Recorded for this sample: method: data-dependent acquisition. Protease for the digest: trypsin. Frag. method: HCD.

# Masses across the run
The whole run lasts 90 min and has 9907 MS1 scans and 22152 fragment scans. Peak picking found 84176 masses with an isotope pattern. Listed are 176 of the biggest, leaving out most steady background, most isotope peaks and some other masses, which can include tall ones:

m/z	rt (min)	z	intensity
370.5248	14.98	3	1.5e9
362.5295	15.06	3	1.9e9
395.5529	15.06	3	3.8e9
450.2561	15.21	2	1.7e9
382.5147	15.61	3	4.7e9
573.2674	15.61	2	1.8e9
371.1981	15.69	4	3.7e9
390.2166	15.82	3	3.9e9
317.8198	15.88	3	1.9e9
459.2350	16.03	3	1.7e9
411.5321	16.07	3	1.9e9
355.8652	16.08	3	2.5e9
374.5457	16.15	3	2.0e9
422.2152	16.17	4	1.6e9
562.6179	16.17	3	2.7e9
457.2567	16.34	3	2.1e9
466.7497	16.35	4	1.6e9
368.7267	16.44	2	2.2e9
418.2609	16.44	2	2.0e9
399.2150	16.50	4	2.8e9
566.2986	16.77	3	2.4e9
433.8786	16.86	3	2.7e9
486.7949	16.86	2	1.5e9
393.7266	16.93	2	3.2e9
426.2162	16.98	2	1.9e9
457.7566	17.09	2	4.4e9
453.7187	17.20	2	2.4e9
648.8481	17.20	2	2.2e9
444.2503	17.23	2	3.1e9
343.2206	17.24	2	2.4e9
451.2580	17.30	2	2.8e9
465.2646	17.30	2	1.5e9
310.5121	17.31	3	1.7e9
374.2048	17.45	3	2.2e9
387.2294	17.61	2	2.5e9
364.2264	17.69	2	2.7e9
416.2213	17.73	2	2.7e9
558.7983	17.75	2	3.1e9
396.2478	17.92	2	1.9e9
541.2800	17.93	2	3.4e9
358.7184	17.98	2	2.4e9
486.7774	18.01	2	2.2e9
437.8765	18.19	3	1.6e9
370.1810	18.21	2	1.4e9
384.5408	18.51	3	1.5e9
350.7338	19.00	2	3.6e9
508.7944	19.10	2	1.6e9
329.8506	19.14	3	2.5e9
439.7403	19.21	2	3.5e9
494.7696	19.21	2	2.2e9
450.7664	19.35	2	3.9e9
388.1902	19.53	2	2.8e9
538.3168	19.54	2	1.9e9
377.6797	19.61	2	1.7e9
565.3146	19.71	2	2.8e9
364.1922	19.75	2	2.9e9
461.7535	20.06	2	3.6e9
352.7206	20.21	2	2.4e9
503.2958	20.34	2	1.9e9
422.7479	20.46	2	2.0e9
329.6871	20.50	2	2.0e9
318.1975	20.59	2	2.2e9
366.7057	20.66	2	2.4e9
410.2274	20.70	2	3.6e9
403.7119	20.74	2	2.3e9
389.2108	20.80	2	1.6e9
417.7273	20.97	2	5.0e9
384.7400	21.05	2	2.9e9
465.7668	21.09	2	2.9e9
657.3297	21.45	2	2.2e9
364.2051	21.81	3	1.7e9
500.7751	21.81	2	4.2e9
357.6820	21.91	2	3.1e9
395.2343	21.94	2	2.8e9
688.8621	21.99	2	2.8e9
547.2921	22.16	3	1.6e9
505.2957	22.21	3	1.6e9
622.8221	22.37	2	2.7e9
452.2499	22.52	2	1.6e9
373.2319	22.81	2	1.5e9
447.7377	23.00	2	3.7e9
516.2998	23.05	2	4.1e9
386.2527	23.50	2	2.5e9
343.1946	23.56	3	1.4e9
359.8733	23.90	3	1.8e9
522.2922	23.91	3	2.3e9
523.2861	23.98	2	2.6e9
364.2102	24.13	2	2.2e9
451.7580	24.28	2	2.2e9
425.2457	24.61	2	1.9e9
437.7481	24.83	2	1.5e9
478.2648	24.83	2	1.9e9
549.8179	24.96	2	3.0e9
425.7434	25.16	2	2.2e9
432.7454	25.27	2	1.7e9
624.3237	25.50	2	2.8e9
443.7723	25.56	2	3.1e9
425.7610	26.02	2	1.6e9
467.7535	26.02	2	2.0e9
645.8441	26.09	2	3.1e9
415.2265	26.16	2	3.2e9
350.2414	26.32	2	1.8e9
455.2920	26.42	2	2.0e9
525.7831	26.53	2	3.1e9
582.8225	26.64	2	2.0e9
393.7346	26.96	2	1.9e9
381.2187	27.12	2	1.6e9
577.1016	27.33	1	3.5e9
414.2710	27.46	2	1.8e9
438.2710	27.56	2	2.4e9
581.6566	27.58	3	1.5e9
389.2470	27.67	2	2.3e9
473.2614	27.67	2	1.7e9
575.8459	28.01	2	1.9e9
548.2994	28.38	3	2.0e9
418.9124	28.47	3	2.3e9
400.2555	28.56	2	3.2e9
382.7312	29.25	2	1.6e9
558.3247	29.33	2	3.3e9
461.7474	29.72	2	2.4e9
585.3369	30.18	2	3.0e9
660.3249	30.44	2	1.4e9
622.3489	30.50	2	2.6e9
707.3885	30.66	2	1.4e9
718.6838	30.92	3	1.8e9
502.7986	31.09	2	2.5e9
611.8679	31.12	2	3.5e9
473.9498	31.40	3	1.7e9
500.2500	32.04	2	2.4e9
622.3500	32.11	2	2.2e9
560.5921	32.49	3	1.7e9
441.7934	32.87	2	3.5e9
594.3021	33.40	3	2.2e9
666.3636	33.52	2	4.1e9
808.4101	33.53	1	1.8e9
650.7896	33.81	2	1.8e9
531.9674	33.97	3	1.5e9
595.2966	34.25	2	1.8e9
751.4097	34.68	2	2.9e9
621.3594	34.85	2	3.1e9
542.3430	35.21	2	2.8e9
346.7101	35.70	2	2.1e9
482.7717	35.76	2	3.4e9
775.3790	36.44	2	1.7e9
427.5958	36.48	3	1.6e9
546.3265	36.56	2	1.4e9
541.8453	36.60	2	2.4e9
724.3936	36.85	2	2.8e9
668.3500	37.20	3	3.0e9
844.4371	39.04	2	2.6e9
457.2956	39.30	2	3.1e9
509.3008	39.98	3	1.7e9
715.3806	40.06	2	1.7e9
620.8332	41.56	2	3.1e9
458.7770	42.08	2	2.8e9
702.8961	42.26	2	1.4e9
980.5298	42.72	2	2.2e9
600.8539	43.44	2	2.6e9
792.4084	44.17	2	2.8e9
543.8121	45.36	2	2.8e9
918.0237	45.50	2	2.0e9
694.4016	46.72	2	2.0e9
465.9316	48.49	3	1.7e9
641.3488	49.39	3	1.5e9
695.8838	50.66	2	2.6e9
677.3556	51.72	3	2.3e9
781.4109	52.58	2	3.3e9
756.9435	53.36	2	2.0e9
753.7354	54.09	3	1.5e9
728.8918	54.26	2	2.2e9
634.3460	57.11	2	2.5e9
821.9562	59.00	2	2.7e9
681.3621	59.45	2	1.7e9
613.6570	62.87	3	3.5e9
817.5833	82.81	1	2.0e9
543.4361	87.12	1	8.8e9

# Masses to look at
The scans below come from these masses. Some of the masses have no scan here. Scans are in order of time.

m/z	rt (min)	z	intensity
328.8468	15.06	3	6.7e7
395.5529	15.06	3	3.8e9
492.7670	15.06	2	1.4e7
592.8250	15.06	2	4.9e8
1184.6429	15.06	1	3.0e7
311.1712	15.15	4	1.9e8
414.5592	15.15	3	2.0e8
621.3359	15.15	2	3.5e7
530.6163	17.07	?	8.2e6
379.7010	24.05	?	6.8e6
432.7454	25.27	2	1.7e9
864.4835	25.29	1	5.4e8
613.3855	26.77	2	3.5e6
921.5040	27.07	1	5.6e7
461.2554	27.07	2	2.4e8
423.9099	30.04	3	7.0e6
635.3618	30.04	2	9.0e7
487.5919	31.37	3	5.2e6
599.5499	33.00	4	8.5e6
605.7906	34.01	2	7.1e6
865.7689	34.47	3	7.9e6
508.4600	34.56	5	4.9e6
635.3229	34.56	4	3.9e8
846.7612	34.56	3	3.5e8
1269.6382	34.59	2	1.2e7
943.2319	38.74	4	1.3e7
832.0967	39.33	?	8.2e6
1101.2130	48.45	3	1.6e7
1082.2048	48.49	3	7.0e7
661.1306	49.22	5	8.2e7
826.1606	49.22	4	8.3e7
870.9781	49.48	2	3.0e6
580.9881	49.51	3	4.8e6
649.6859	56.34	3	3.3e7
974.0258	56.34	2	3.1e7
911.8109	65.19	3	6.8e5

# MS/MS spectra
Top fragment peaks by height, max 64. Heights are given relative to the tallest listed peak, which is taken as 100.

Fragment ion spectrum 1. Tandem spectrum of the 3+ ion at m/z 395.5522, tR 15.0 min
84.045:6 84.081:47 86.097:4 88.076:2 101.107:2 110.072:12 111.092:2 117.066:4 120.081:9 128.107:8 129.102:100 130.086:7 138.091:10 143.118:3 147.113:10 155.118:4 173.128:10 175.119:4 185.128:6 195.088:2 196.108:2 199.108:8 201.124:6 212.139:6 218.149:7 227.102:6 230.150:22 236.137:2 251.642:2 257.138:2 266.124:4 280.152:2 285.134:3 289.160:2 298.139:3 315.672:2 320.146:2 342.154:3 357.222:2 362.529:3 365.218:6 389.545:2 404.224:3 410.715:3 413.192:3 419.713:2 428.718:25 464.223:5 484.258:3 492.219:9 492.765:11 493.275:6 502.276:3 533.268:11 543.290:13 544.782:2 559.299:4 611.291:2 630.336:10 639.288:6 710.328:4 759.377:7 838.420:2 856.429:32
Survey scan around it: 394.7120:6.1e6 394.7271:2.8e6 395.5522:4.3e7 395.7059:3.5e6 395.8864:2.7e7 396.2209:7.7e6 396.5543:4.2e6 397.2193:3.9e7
Explained peaks:
  147.113 y1
  218.149 y2
  365.218 y3
  502.276 y4
  251.642 y4(2+)
  559.299 y5
  280.152 y5(2+)
  630.336 y6
  315.672 y6(2+)
  759.377 y7
  856.429 y8
  428.718 y8(2+)
  492.765 y9(2+)
  543.290 y10(2+)
  362.529 y10(3+)
  201.124 b2
  410.715 b8(2+)
  484.258 b9(2+)
  129.102 y1-18
  130.086 y1-17
  838.420 y8-18
  419.713 y8-18(2+)
  173.128 a2
  389.545 precursor-18(3+)
  266.124 internal-AGH
  298.139 internal-PEA
  342.154 internal-GHF
  413.192 internal-AGHF
  492.219 internal-PEAGH
  639.288 internal-PEAGHF
  84.045 Imm-E-18
  84.081 Imm-K-17
  101.107 Imm-K
  110.072 Imm-H
  120.081 Imm-F
Leading candidate: VTKPEAGHFAK, firm

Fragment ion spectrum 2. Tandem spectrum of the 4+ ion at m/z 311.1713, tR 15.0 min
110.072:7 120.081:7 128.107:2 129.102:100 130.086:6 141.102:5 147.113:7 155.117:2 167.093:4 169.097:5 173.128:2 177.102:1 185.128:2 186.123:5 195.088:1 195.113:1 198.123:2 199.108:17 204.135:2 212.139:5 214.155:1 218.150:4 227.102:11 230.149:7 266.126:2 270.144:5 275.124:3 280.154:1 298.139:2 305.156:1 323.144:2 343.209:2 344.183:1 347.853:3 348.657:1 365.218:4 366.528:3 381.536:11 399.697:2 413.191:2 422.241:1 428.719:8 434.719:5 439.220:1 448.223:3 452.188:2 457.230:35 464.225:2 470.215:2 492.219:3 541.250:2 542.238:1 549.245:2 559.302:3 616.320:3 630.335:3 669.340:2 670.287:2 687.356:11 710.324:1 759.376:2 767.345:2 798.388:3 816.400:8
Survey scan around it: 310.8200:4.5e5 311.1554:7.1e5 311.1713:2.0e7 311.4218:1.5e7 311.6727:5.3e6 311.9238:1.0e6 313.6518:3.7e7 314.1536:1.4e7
Against scan 1, this peptide measures about 57.02 Da heavier. The peaks in common include scan 1's y1, y2 and y3. Moved by the same mass, divided by the ion's charge: that scan's y4 to 559.302, y4(2+) to 280.154, y5 to 616.320, y6 to 687.356, y6(2+) to 344.183.
Explained peaks:
  147.113 y1
  218.150 y2
  365.218 y3
  559.302 y4
  280.154 y4(2+)
  616.320 y5
  687.356 y6
  344.183 y6(2+)
  816.400 y7
  457.230 y8(2+)
  305.156 y8(3+)
  347.853 y9(3+)
  381.536 y10(3+)
  129.102 y1-18
  130.086 y1-17
  798.388 y7-18
  399.697 y7-18(2+)
  448.223 y8-18(2+)
  173.128 a2
  298.139 internal-PEA
  323.144 internal-AGH(cam)
  413.191 internal-H(cam)FA
  452.188 internal-EAGH(cam)
  470.215 internal-AGH(cam)F
  549.245 internal-PEAGH(cam)
  110.072 Imm-H
  120.081 Imm-F
Leading candidate: VTKPEAGH(cam)FAK, fair

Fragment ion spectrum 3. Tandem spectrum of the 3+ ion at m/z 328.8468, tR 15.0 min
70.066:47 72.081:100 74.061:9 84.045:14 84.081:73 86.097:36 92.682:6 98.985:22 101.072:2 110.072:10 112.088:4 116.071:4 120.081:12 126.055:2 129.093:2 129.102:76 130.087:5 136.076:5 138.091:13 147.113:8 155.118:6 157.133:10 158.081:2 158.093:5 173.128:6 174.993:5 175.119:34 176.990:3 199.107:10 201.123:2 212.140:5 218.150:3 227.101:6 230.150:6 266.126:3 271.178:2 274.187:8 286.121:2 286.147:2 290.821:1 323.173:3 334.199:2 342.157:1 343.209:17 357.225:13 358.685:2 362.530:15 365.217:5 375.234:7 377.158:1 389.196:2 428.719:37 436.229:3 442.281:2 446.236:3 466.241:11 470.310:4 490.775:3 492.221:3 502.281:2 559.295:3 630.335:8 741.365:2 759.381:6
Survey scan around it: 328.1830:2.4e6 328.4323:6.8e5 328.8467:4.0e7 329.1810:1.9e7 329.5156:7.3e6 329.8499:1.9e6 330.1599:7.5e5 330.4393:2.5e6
Relative to scan 1, the neutral mass is about 200.12 Da lighter. The two peak together, so the shorter may have broken off the longer in the ion source. Shared peaks include that scan's y1, y2, y3, y4, y5, y6, y7 and y8(2+).
Explained peaks:
  147.113 y1
  74.061 y1(2+)
  218.150 y2
  365.217 y3
  502.281 y4
  559.295 y5
  630.335 y6
  759.381 y7
  428.719 y8(2+)
  286.147 y8(3+)
  129.102 y1-18
  130.087 y1-17
  201.123 y2-17
  741.365 y7-18
  323.173 precursor-17(3+)
  266.126 internal-AGH
  342.157 internal-GHF
  492.221 internal-PEAGH
  70.066 Imm-P
  84.045 Imm-E-18
  84.081 Imm-K-17
  110.072 Imm-H
  120.081 Imm-F
Leading candidate: KPEAGHFAK, firm

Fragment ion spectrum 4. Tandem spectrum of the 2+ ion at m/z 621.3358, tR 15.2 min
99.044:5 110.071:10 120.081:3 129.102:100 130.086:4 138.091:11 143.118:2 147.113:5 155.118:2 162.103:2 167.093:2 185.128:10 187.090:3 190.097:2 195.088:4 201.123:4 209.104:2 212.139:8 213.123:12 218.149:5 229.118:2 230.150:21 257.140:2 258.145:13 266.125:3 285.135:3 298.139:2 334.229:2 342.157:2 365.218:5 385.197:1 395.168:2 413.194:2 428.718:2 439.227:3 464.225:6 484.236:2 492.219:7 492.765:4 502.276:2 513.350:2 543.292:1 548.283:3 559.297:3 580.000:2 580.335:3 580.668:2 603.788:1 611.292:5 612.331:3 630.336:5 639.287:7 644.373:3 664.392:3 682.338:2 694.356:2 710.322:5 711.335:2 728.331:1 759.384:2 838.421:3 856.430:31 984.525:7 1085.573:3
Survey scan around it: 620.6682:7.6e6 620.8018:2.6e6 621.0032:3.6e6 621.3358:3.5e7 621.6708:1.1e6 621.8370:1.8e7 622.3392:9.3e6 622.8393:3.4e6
Against scan 1, this peptide measures about 57.02 Da heavier. The peaks in common include that scan's y4, y5, y6, y7, y8, y8(2+), y9(2+) and y10(2+). Moved by the same mass, divided by the ion's charge: that scan's b2 to 258.145, b8(2+) to 439.227.
Explained peaks:
  147.113 y1
  218.149 y2
  365.218 y3
  502.276 y4
  559.297 y5
  630.336 y6
  759.384 y7
  856.430 y8
  428.718 y8(2+)
  984.525 y9
  492.765 y9(2+)
  1085.573 y10
  543.292 y10(2+)
  258.145 b2
  612.331 b5
  439.227 b8(2+)
  548.283 b10(2+)
  130.086 y1-17
  201.123 y2-17
  838.421 y8-18
  129.102 a1
  230.150 a2
  167.093 internal-GH-28
  195.088 internal-GH
  257.140 internal-HF-28
  266.125 internal-AGH
  285.135 internal-HF
  298.139 internal-PEA
  342.157 internal-GHF
  395.168 internal-EAGH
  413.194 internal-AGHF
  492.219 internal-PEAGH
  639.287 internal-PEAGHF
  110.071 Imm-H
  120.081 Imm-F
Leading candidate: (cam)-VTKPEAGHFAK, good

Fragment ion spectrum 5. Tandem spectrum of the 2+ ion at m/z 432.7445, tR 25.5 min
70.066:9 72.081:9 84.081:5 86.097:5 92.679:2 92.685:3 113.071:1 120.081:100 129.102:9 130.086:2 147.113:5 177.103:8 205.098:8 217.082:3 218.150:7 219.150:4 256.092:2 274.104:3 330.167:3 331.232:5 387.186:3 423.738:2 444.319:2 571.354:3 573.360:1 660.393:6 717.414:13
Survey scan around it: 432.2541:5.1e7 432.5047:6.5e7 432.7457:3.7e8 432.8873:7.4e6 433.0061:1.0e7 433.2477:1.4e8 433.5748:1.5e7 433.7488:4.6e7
Explained peaks:
  147.113 y1
  218.150 y2
  331.232 y3
  444.319 y4
  573.360 y5
  660.393 y6
  717.414 y7
  205.098 b2
  129.102 y1-18
  130.086 y1-17
  177.103 a2
  423.738 precursor-18(2+)
  217.082 internal-SE
  256.092 internal-GSE-18
  274.104 internal-GSE
  330.167 internal-SEL
  387.186 internal-GSEL
  84.081 Imm-K-17
  86.097 Imm-L/I
  120.081 Imm-F
Leading candidate: FGSELLAK, firm

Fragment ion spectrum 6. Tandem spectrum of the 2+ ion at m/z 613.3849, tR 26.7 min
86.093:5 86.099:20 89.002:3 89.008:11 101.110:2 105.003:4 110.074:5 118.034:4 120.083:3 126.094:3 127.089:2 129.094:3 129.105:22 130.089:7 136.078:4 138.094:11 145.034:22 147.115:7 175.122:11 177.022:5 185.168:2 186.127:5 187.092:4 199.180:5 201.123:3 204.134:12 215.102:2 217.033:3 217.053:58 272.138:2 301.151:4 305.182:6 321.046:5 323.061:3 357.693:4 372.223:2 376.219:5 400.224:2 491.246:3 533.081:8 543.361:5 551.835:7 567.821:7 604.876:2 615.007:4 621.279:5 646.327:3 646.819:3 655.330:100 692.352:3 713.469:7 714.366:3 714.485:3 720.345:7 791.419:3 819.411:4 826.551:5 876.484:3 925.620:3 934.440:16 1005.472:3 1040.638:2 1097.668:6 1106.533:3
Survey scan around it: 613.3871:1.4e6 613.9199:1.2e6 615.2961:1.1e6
Explained peaks:
  175.122 y1
  543.361 y5
  713.469 y6
  826.551 y7
  925.620 y8
  1040.638 y9
  1097.668 y10
  186.127 b2
  301.151 b3
  400.224 b4
  372.223 a4
  604.876 precursor-17(2+)
  86.099 Imm-L/I
Leading candidate: KGDVLK(ac)AVVVR, tentative

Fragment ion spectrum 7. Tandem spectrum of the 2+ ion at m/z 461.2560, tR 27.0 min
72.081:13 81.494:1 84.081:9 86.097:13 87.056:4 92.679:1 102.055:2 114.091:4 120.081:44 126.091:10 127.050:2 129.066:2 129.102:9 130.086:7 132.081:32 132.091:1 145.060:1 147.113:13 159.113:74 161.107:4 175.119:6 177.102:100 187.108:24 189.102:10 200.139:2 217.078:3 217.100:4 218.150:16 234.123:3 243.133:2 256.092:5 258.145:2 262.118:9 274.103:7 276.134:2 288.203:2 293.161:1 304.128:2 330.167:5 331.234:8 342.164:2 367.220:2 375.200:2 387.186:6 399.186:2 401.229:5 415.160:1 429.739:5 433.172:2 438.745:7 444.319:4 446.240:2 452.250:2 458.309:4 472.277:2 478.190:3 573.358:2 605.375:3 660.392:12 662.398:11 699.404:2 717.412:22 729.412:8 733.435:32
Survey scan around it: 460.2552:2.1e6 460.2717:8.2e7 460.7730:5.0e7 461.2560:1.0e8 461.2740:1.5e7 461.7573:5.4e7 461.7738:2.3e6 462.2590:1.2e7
Against scan 5, this peptide measures about 57.02 Da heavier. Recurring here: that scan's y1, y2, y3, y4, y5, y6 and y7. Shifted by that mass: scan 5's b2 to 262.118.
Explained peaks:
  147.113 y1
  218.150 y2
  331.234 y3
  444.319 y4
  573.358 y5
  660.392 y6
  717.412 y7
  262.118 b2
  478.190 b4
  129.102 y1-18
  130.086 y1-17
  200.139 y2-18
  699.404 y7-18
  177.102 a1
  234.123 a2
  452.250 precursor-18(2+)
  127.050 internal-GS-18
  145.060 internal-GS
  243.133 internal-EL
  256.092 internal-GSE-18
  274.103 internal-GSE
  330.167 internal-SEL
  387.186 internal-GSEL
  84.081 Imm-K-17
  86.097 Imm-L/I
  102.055 Imm-E
  120.081 Imm-F
Leading candidate: (cam)-FGSELLAK, good

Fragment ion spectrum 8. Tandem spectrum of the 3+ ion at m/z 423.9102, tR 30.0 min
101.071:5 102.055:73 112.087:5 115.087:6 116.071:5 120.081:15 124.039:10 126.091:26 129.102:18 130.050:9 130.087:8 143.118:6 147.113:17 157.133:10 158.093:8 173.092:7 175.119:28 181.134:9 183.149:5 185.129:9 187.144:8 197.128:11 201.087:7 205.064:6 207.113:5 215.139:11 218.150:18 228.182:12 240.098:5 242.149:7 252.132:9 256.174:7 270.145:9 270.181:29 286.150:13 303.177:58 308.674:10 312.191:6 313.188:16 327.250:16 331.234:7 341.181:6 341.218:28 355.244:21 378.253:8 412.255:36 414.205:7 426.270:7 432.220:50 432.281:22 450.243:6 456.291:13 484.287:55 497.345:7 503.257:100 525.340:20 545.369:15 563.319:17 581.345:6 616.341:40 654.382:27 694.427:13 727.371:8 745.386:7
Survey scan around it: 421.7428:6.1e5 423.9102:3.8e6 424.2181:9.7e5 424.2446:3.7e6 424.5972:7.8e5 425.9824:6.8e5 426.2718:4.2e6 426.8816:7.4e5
Explained peaks:
  175.119 y1
  303.177 y2
  432.220 y3
  503.257 y4
  252.132 y4(2+)
  616.341 y5
  308.674 y5(2+)
  745.386 y6
  270.181 b2
  341.218 b3
  412.255 b4
  525.340 b5
  654.382 b6
  158.093 y1-17
  286.150 y2-17
  414.205 y3-18
  727.371 y6-18
  497.345 a5
  157.133 internal-AL-28
  173.092 internal-AE-28
  185.129 internal-AL
  201.087 internal-AE
  242.149 internal-K(ac)A
  313.188 internal-K(ac)AA
  426.270 internal-K(ac)AAL
  101.071 Imm-Q
  102.055 Imm-E
  112.087 Imm-R-17
  126.091 Imm-K(ac)-17
  143.118 Imm-K(ac)
Leading candidate: VK(ac)AALELAEQR, tentative; alternatively (ac)-VKAALELAEQR, speculative

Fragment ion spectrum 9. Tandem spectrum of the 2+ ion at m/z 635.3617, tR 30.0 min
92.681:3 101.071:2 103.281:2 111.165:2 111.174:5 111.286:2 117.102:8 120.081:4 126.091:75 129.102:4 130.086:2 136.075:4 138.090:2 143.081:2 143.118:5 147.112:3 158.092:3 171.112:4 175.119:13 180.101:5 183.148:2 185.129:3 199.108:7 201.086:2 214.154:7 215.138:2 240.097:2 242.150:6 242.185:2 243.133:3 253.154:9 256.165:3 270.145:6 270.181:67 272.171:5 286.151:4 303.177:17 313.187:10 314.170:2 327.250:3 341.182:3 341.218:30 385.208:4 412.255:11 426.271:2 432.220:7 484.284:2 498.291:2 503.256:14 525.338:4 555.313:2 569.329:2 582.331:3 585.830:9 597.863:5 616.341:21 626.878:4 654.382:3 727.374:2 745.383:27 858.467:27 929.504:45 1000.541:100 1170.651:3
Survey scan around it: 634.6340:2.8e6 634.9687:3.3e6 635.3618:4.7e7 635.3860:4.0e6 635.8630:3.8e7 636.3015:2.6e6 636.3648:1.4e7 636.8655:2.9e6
Explained peaks: no assignments
Leading candidate: unassigned

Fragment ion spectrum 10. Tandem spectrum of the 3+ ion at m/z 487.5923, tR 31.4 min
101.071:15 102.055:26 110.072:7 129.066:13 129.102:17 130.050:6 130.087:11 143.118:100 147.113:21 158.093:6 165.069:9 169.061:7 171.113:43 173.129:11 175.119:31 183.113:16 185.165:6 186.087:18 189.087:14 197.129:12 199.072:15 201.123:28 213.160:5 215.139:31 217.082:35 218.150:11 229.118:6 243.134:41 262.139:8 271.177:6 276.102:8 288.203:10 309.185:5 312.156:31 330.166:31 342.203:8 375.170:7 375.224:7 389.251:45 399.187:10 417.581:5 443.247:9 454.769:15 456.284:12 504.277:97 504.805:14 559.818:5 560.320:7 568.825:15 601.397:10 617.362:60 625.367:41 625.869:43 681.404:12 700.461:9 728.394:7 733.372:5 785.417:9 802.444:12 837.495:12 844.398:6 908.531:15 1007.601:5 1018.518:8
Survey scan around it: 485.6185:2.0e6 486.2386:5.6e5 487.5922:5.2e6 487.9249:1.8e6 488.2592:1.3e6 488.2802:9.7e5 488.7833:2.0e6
Explained peaks:
  175.119 y1
  288.203 y2
  389.251 y3
  504.277 y4
  617.362 y5
  309.185 y5(2+)
  802.444 y7
  1018.518 y9
  201.123 b2
  330.166 b3
  443.247 b4
  844.398 b8
  158.093 y1-17
  271.177 y2-17
  728.394 y6-17
  785.417 y7-17
  183.113 b2-18
  312.156 b3-18
  173.129 a2
  101.071 Imm-Q
  102.055 Imm-E
Leading candidate: ISELSEGQIDTLR, firm

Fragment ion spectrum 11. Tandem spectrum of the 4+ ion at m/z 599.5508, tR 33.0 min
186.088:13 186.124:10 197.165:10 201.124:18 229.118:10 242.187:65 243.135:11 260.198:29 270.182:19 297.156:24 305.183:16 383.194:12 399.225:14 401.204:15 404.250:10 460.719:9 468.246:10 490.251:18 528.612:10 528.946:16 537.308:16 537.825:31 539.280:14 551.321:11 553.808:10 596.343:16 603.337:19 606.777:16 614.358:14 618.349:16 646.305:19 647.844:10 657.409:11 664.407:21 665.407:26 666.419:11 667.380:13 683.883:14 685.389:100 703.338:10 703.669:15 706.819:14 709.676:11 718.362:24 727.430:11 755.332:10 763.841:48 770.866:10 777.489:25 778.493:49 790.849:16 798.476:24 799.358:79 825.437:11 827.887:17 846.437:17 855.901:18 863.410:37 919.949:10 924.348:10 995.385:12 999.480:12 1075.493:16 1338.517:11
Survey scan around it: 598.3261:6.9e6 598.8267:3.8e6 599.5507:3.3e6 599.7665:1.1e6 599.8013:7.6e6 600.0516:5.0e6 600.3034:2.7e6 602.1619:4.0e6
Explained peaks:
  260.198 y2
  490.251 y4
  603.337 y5
  718.362 y6
  1075.493 y10
  606.777 y11(2+)
  706.819 y13(2+)
  763.841 y14(2+)
  799.358 y15(2+)
  855.901 y16(2+)
  186.124 b1
  685.389 b6
  798.476 b7
  242.187 y2-18
  755.332 y14-17(2+)
  790.849 y15-17(2+)
  596.343 b5-18
  667.380 b6-18
  401.204 internal-LESA
Leading candidate: (cam)-KVLESAIANAEHNDGADIDDLK, fair; alternatively K(cam)VLESAIANAEHNDGADIDDLK, speculative

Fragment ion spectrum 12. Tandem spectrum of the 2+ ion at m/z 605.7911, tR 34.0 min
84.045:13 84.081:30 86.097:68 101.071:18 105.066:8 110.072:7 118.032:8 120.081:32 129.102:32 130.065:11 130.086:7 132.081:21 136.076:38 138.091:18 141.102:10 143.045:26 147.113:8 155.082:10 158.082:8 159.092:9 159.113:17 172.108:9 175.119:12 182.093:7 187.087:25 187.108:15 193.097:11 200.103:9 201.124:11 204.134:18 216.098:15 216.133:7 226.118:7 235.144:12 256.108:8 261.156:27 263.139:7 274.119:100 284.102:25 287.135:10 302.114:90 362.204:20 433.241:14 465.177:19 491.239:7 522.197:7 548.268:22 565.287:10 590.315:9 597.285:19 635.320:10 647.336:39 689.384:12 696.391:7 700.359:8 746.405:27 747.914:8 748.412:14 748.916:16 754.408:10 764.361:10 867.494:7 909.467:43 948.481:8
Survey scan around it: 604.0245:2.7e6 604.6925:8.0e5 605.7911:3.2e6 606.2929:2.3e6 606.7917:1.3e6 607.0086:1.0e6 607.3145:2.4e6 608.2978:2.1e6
Explained peaks: no assignments
Leading candidate: unassigned

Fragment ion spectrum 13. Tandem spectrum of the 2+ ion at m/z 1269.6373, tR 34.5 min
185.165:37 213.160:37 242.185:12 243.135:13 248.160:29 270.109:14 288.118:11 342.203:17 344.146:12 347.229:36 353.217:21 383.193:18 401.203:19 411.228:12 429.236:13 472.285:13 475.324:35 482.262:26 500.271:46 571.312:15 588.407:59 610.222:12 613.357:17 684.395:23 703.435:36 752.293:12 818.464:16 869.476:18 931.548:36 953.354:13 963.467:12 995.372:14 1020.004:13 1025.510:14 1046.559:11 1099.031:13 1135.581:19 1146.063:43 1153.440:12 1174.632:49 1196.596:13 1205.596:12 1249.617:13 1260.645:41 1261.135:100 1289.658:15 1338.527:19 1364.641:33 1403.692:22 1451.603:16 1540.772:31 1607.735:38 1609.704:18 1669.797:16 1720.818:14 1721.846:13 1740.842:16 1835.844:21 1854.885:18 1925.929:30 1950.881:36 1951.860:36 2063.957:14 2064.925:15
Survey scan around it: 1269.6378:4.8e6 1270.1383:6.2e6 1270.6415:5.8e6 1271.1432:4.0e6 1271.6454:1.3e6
Explained peaks:
  248.160 y2
  347.229 y3
  475.324 y4
  588.407 y5
  703.435 y6
  818.464 y7
  931.548 y8
  1174.632 y11
  1289.658 y12
  1403.692 y13
  1540.772 y14
  1669.797 y15
  1740.842 y16
  1854.885 y17
  1925.929 y18
  963.467 y18(2+)
  1020.004 y19(2+)
  1099.031 y21(2+)
  213.160 b2
  342.203 b3
  429.236 b4
  500.271 b5
  613.357 b6
  684.395 b7
  869.476 b9
  1135.581 b11
  1249.617 b12
  1364.641 b13
  1607.735 b16
  1720.818 b17
  1835.844 b18
  1950.881 b19
  2063.957 b20
  1146.063 b22(2+)
  1196.596 b23(2+)
  411.228 b4-18
  482.262 b5-18
  185.165 a2
  1260.645 precursor-18(2+)
  1261.135 precursor-17(2+)
  242.185 internal-LK
  243.135 internal-LE
  270.109 internal-ESA-18
  288.118 internal-ESA
  344.146 internal-DID
  401.203 internal-LESA
Leading candidate: VLESAIANAEHNDGADIDDLKVTK, firm

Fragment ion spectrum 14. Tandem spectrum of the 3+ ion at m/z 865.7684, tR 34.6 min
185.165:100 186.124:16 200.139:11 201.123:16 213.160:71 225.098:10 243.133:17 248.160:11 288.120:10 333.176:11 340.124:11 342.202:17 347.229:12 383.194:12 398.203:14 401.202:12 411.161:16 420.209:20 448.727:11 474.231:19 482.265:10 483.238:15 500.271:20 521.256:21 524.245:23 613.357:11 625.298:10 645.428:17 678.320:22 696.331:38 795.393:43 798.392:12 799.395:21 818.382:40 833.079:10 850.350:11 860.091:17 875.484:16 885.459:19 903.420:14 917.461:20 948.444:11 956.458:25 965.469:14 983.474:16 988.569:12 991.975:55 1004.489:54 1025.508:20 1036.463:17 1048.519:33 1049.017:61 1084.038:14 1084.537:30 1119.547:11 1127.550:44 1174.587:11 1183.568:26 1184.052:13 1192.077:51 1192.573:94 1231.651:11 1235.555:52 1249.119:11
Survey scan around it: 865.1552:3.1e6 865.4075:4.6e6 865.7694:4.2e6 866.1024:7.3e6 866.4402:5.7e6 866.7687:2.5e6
Compared with scan 13, this peptide measures about 57.02 Da heavier. Shared peaks include scan 13's b2, b3, b5, b6, y2 and y3. Shifted by that mass, divided by the ion's charge: scan 13's y5 to 645.428, y7 to 875.484, y8 to 988.569, y11 to 1231.651, y18(2+) to 991.975.
Explained peaks:
  248.160 y2
  347.229 y3
  645.428 y5
  875.484 y7
  988.569 y8
  1231.651 y11
  799.395 y14(2+)
  956.458 y17(2+)
  991.975 y18(2+)
  1048.519 y19(2+)
  1084.038 y20(2+)
  1127.550 y21(2+)
  1192.077 y22(2+)
  213.160 b2
  342.202 b3
  500.271 b5
  613.357 b6
  1183.568 y22-17(2+)
  482.265 b5-18
  185.165 a2
  860.091 precursor-17(3+)
  201.123 internal-VT
  243.133 internal-LE
  288.120 internal-ESA
  401.202 internal-LESA
  1049.017 y19(2+) iso1
  1084.537 y20(2+) iso1
  1192.573 y22(2+) iso1
Leading candidate: VLESAIANAEHNDGADIDDLK(cam)VTK, fair

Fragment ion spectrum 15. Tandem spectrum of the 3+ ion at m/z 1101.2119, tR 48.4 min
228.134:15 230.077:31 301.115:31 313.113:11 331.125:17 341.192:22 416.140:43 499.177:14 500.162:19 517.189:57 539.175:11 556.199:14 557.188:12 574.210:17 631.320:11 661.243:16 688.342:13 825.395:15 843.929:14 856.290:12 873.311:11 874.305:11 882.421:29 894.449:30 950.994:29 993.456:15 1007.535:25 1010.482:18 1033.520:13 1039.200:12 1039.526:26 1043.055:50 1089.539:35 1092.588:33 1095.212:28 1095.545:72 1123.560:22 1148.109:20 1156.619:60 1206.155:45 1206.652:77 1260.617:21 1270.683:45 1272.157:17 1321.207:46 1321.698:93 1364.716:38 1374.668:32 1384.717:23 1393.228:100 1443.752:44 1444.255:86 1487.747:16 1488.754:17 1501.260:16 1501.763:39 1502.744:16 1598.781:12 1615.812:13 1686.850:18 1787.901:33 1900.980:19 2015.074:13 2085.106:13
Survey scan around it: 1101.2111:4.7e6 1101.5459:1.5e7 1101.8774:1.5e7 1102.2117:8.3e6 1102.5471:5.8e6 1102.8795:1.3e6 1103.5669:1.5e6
Explained peaks:
  341.192 y2
  688.342 y5
  825.395 y6
  882.421 y7
  1010.482 y8
  1123.560 y9
  1260.617 y10
  1374.668 y11
  1487.747 y12
  843.929 y14(2+)
  1787.901 y15
  894.449 y15(2+)
  1900.980 y16
  950.994 y16(2+)
  1007.535 y17(2+)
  2085.106 y18
  1043.055 y18(2+)
  1092.588 y19(2+)
  1156.619 y20(2+)
  1206.155 y21(2+)
  1270.683 y22(2+)
  1321.207 y23(2+)
  1364.716 y24(2+)
  1393.228 y25(2+)
  1443.752 y26(2+)
  1501.260 y27(2+)
  301.115 b3
  416.140 b4
  517.189 b5
  574.210 b6
  661.243 b7
  993.456 y8-17
  1148.109 y20-17(2+)
  1384.717 y25-17(2+)
  499.177 b5-18
  500.162 b5-17
  556.199 b6-18
  557.188 b6-17
  874.305 b9-17
  1095.212 precursor-18(3+)
  1095.545 precursor-17(3+)
  228.134 internal-VQ
  230.077 internal-ND
  313.113 internal-NDT-18
  331.125 internal-NDT
  1206.652 y21(2+) iso1
  1321.698 y23(2+) iso1
  1444.255 y26(2+) iso1
  1488.754 y12 iso1
  1501.763 y27(2+) iso1
Leading candidate: DANDTGSTEVQVALLTAQINHLQGHFAEH(cam)K, fair

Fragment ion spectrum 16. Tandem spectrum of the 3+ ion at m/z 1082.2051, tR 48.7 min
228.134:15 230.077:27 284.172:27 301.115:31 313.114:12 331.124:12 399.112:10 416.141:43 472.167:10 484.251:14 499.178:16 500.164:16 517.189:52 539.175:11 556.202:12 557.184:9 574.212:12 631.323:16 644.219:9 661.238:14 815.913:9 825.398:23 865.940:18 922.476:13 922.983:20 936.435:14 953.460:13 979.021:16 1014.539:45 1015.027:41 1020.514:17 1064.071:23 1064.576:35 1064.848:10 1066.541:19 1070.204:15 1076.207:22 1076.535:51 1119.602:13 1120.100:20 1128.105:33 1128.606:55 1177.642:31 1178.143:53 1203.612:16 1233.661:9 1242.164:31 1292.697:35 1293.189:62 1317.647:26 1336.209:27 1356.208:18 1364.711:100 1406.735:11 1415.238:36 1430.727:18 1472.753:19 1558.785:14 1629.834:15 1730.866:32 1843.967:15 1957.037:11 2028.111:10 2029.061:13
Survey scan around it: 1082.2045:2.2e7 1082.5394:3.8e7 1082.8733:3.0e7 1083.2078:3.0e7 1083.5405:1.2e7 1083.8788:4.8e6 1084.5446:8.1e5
Explained peaks:
  284.172 y2
  484.251 y4
  631.323 y5
  825.398 y7
  953.460 y8
  1066.541 y9
  1203.612 y10
  1317.647 y11
  1430.727 y12
  1558.785 y13
  1629.834 y14
  1730.866 y15
  865.940 y15(2+)
  1843.967 y16
  922.476 y16(2+)
  1957.037 y17
  979.021 y17(2+)
  1014.539 y18(2+)
  1064.071 y19(2+)
  1128.105 y20(2+)
  1177.642 y21(2+)
  1242.164 y22(2+)
  1292.697 y23(2+)
  1336.209 y24(2+)
  1364.711 y25(2+)
  1415.238 y26(2+)
  1472.753 y27(2+)
  301.115 b3
  416.141 b4
  517.189 b5
  574.212 b6
  661.238 b7
  936.435 y8-17
  1119.602 y20-17(2+)
  1233.661 y22-17(2+)
  1356.208 y25-17(2+)
  1406.735 y26-17(2+)
  399.112 b4-17
  499.178 b5-18
  500.164 b5-17
  556.202 b6-18
  557.184 b6-17
  644.219 b7-17
  1076.207 precursor-18(3+)
  1076.535 precursor-17(3+)
  228.134 internal-VQ
  230.077 internal-ND
  313.114 internal-NDT-18
  331.124 internal-NDT
  922.983 y16(2+) iso1
  1064.576 y19(2+) iso1
  1120.100 y20-17(2+) iso1
  1128.606 y20(2+) iso1
  1178.143 y21(2+) iso1
  1293.189 y23(2+) iso1
Leading candidate: DANDTGSTEVQVALLTAQINHLQGHFAEHK, firm

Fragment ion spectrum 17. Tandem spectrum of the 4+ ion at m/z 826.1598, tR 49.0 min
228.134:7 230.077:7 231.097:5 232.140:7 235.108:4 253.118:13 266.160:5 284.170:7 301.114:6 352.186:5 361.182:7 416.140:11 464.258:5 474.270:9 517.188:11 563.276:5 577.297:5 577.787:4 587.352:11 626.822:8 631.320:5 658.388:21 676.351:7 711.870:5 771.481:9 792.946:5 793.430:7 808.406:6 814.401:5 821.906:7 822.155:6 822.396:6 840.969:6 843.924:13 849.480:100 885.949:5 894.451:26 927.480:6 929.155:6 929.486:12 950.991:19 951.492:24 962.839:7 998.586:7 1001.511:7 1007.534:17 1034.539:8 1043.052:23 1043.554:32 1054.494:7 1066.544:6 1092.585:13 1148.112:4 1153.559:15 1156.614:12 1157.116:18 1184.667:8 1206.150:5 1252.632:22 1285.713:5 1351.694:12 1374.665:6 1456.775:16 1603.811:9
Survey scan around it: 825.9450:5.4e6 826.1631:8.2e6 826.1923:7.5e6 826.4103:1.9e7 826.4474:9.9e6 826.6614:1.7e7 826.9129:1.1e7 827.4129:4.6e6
Compared with scan 16, this peptide measures about 57.02 Da heavier. Recurring here: scan 16's b3, b4, b5, y2, y5 and y9. Shifted by that mass, divided by the ion's charge: that scan's y11 to 1374.665, y15(2+) to 894.451, y16(2+) to 950.991, y17(2+) to 1007.534, y18(2+) to 1043.052.
Explained peaks:
  284.170 y2
  631.320 y5
  1066.544 y9
  1374.665 y11
  808.406 y13(2+)
  843.924 y14(2+)
  894.451 y15(2+)
  950.991 y16(2+)
  1007.534 y17(2+)
  1043.052 y18(2+)
  1092.585 y19(2+)
  1156.614 y20(2+)
  1206.150 y21(2+)
  929.155 y25(3+)
  962.839 y26(3+)
  301.114 b3
  416.140 b4
  517.188 b5
  266.160 y2-18
  1034.539 y18-17(2+)
  1148.112 y20-17(2+)
  821.906 precursor-17(4+)
  822.155 precursor-17(4+) iso1
  929.486 y25(3+) iso1
  951.492 y16(2+) iso1
  1043.554 y18(2+) iso1
  1157.116 y20(2+) iso1
Leading candidate: DANDTGSTEVQVALLTAQINH(cam)LQGHFAEHK, fair

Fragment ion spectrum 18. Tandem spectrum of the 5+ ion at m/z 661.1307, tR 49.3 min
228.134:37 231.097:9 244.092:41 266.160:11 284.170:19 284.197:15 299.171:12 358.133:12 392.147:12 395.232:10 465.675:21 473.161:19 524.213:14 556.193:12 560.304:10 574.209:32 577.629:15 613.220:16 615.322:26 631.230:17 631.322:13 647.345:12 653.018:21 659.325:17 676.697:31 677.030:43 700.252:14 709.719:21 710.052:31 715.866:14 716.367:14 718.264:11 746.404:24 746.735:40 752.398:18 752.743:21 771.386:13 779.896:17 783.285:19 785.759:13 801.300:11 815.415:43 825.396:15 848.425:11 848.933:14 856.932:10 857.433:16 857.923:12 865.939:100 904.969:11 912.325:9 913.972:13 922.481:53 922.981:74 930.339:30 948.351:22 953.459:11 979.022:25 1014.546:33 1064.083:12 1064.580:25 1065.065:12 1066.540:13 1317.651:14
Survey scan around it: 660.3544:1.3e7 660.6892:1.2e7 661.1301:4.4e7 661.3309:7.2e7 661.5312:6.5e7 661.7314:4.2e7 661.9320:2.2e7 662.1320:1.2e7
Relative to scan 16, the neutral mass is about 57.02 Da heavier. Shared peaks include scan 16's y8, y9, y11, y15(2+), y16(2+), y17(2+), y18(2+) and y19(2+). Moved by the same mass: that scan's b3 to 358.133, b4 to 473.161, b5 to 574.209, b6 to 631.230, b7 to 718.264.
Explained peaks:
  284.170 y2
  631.322 y5
  825.396 y7
  953.459 y8
  1066.540 y9
  1317.651 y11
  659.325 y11(2+)
  715.866 y12(2+)
  779.896 y13(2+)
  815.415 y14(2+)
  865.939 y15(2+)
  577.629 y15(3+)
  922.481 y16(2+)
  615.322 y16(3+)
  979.022 y17(2+)
  653.018 y17(3+)
  1014.546 y18(2+)
  676.697 y18(3+)
  1064.083 y19(2+)
  709.719 y19(3+)
  752.398 y20(3+)
  244.092 b2
  358.133 b3
  473.161 b4
  574.209 b5
  631.230 b6
  718.264 b7
  948.351 b9
  266.160 y2-18
  771.386 y13-17(2+)
  856.932 y15-18(2+)
  857.433 y15-17(2+)
  913.972 y16-17(2+)
  556.193 b5-18
  613.220 b6-18
  700.252 b7-18
  801.300 b8-18
  930.339 b9-18
  228.134 internal-VQ
  231.097 internal-TE
  284.197 internal-VAL
  299.171 internal-QVA
  677.030 y18(3+) iso1
  710.052 y19(3+) iso1
  716.367 y12(2+) iso1
  922.981 y16(2+) iso1
  1064.580 y19(2+) iso1
Leading candidate: (cam)-DANDTGSTEVQVALLTAQINHLQGHFAEHK, fair

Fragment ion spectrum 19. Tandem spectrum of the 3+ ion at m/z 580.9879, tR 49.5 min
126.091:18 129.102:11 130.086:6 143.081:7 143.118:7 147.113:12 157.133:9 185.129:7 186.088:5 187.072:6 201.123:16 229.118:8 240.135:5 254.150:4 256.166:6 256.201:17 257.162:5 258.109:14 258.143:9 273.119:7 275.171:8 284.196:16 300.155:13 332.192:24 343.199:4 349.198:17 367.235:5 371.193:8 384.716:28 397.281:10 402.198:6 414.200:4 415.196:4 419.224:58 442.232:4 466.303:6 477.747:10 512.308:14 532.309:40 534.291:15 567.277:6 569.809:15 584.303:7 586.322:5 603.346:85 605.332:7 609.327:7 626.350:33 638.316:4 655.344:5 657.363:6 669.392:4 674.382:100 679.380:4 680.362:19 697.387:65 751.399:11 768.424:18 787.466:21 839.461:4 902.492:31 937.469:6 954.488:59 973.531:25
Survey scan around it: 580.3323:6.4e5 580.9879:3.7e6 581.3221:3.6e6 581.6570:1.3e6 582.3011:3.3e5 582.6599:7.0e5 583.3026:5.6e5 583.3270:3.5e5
Explained peaks:
  147.113 y1
  275.171 y2
  332.192 y3
  419.224 y4
  532.309 y5
  603.346 y6
  674.382 y7
  787.466 y8
  902.492 y9
  973.531 y10
  284.196 b2
  397.281 b3
  512.308 b4
  626.350 b5
  697.387 b6
  349.198 b6(2+)
  768.424 b7
  384.716 b7(2+)
  839.461 b8
  954.488 b9
  477.747 b9(2+)
  534.291 b10(2+)
  569.809 b11(2+)
  605.332 b12(2+)
  129.102 y1-18
  130.086 y1-17
  257.162 y2-18
  258.143 y2-17
  402.198 y4-17
  586.322 y6-17
  657.363 y7-17
  609.327 b5-17
  679.380 b6-18
  680.362 b6-17
  751.399 b7-17
  937.469 b9-17
  143.118 a1
  256.201 a2
  669.392 a6
  143.081 internal-AA
  157.133 internal-LA-28
  185.129 internal-LA
  186.088 internal-NA
  187.072 internal-AD
  201.123 internal-IS
  229.118 internal-LD
  256.166 internal-LAA
  258.109 internal-AAD
  273.119 internal-SGQ
  300.155 internal-ADL
  343.199 internal-AAIS
  371.193 internal-AADL
  414.200 internal-LDNA
Leading candidate: (ac)-KLLDNAAADLAAISGQK, good; alternatively K(ac)LLDNAAADLAAISGQK, speculative

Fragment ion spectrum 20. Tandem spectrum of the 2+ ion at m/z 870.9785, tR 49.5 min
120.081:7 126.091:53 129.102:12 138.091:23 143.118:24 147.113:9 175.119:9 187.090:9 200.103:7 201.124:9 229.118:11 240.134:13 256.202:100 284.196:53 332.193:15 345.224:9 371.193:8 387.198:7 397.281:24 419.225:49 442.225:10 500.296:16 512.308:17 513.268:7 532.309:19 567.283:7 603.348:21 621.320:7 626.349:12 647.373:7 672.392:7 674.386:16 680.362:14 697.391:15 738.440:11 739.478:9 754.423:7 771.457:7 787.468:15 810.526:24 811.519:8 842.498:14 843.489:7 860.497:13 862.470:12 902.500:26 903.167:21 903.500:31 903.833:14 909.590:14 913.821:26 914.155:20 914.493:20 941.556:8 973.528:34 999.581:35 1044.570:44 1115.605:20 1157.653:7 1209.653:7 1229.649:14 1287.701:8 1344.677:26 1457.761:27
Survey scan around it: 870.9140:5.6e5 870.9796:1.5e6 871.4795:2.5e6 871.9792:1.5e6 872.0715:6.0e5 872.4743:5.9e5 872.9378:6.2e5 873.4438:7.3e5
The same neutral mass as scan 19, at another charge and at about the same time. A modification may sit on another residue here, which would move the fragments between the two sites. Recurring here: scan 19's y3, y4, y5, y6, y7, y8, y9 and y10.
Explained peaks:
  147.113 y1
  332.193 y3
  419.225 y4
  532.309 y5
  603.348 y6
  674.386 y7
  787.468 y8
  902.500 y9
  973.528 y10
  1044.570 y11
  1115.605 y12
  1229.649 y13
  1344.677 y14
  1457.761 y15
  284.196 b2
  397.281 b3
  512.308 b4
  626.349 b5
  697.391 b6
  1209.653 b12
  129.102 y1-18
  680.362 b6-17
  143.118 a1
  256.202 a2
  862.470 precursor-17(2+)
  201.124 internal-IS
  229.118 internal-LD
  371.193 internal-AADL
  126.091 Imm-K(ac)-17
Leading candidate: K(ac)LLDNAAADLAAISGQK, firm

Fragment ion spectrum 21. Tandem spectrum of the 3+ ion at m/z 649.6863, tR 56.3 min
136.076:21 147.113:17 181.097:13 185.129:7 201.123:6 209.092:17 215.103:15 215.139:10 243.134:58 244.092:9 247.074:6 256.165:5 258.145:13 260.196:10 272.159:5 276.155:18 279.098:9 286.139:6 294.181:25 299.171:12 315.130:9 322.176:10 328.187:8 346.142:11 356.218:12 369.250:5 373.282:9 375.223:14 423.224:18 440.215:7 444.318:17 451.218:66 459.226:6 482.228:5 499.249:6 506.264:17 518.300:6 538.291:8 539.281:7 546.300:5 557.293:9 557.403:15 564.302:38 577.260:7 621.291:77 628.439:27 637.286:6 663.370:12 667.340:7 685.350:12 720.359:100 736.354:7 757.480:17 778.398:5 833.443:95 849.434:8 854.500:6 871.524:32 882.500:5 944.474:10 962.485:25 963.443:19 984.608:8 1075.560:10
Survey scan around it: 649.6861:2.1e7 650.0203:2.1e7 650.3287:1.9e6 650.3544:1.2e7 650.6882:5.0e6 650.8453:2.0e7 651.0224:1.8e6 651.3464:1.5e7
Explained peaks:
  147.113 y1
  260.196 y2
  373.282 y3
  444.318 y4
  557.403 y5
  628.439 y6
  757.480 y7
  871.524 y8
  984.608 y9
  215.103 b2
  286.139 b3
  557.293 b5
  685.350 b6
  963.443 b8
  482.228 b8(2+)
  854.500 y8-17
  539.281 b5-18
  667.340 b6-18
  258.145 a3
  256.165 internal-AIA
  315.130 internal-NEA
  369.250 internal-AIAL
  577.260 internal-K(ac)QYD
  136.076 Imm-Y
Leading candidate: VDATK(ac)QYDINEAIALLK, good

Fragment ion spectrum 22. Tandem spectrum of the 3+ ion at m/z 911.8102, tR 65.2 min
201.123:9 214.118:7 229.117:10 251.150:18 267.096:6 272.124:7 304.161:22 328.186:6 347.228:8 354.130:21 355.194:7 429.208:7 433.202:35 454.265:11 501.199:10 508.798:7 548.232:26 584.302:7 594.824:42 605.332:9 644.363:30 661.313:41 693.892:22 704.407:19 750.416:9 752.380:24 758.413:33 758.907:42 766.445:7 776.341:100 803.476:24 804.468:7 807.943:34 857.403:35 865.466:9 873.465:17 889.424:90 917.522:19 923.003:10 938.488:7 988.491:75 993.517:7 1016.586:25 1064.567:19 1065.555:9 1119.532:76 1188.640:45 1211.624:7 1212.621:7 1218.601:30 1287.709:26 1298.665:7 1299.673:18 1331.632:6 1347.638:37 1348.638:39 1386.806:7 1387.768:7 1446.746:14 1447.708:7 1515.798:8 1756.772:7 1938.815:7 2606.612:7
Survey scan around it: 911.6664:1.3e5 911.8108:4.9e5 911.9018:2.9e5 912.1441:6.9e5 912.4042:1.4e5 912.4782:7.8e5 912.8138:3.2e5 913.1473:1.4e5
Explained peaks:
  304.161 y2
  433.202 y3
  548.232 y4
  661.313 y5
  776.341 y6
  889.424 y7
  988.491 y8
  1119.532 y9
  1218.601 y10
  1347.638 y11
  251.150 b2
  605.332 b5
  704.407 b6
  803.476 b7
  917.522 b8
  1016.586 b9
  508.798 b9(2+)
  1188.640 b11
  594.824 b11(2+)
  1287.709 b12
  644.363 b12(2+)
  693.892 b13(2+)
  1515.798 b14
  758.413 b14(2+)
  807.943 b15(2+)
  873.465 b16(2+)
  923.003 b17(2+)
  201.123 internal-VE-28
  214.118 internal-VN
  229.117 internal-VE
  272.124 internal-VGD
  328.186 internal-VVE
  355.194 internal-PSK(ac)
  454.265 internal-PSK(ac)V
  1348.638 y11 iso1
Leading candidate: IHPSK(ac)VVNVGDVVEVMVLDIDEER, firm

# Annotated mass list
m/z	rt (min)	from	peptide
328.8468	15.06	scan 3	KPEAGHFAK
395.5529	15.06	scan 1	VTKPEAGHFAK
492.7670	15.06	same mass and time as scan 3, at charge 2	KPEAGHFAK
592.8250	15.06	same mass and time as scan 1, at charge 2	VTKPEAGHFAK
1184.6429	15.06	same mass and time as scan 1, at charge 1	VTKPEAGHFAK
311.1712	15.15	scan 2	VTKPEAGH(cam)FAK (uncertain)
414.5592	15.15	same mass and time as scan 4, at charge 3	(cam)-VTKPEAGHFAK
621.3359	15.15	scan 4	(cam)-VTKPEAGHFAK
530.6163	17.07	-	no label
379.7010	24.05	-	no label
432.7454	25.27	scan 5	FGSELLAK
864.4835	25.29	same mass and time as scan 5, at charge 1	FGSELLAK
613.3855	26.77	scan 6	KGDVLK(ac)AVVVR (only a guess)
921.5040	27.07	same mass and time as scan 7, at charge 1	(cam)-FGSELLAK
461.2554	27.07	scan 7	(cam)-FGSELLAK
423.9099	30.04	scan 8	VK(ac)AALELAEQR (site uncertain)
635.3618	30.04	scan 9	no label
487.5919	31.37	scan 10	ISELSEGQIDTLR
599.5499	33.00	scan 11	(cam)-KVLESAIANAEHNDGADIDDLK (site uncertain)
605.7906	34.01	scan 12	no label
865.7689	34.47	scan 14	VLESAIANAEHNDGADIDDLK(cam)VTK (uncertain)
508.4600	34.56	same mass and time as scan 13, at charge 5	VLESAIANAEHNDGADIDDLKVTK
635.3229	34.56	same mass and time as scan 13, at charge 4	VLESAIANAEHNDGADIDDLKVTK
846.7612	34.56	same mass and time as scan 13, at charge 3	VLESAIANAEHNDGADIDDLKVTK
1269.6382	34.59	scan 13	VLESAIANAEHNDGADIDDLKVTK
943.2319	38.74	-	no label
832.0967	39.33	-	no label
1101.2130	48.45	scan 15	DANDTGSTEVQVALLTAQINHLQGHFAEH(cam)K (uncertain)
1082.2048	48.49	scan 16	DANDTGSTEVQVALLTAQINHLQGHFAEHK
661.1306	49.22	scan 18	(cam)-DANDTGSTEVQVALLTAQINHLQGHFAEHK (uncertain)
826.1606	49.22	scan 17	DANDTGSTEVQVALLTAQINH(cam)LQGHFAEHK (uncertain)
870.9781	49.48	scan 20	K(ac)LLDNAAADLAAISGQK
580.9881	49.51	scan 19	(ac)-KLLDNAAADLAAISGQK (site uncertain)
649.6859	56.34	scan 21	VDATK(ac)QYDINEAIALLK
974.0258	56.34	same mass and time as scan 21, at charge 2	VDATK(ac)QYDINEAIALLK
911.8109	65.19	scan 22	IHPSK(ac)VVNVGDVVEVMVLDIDEER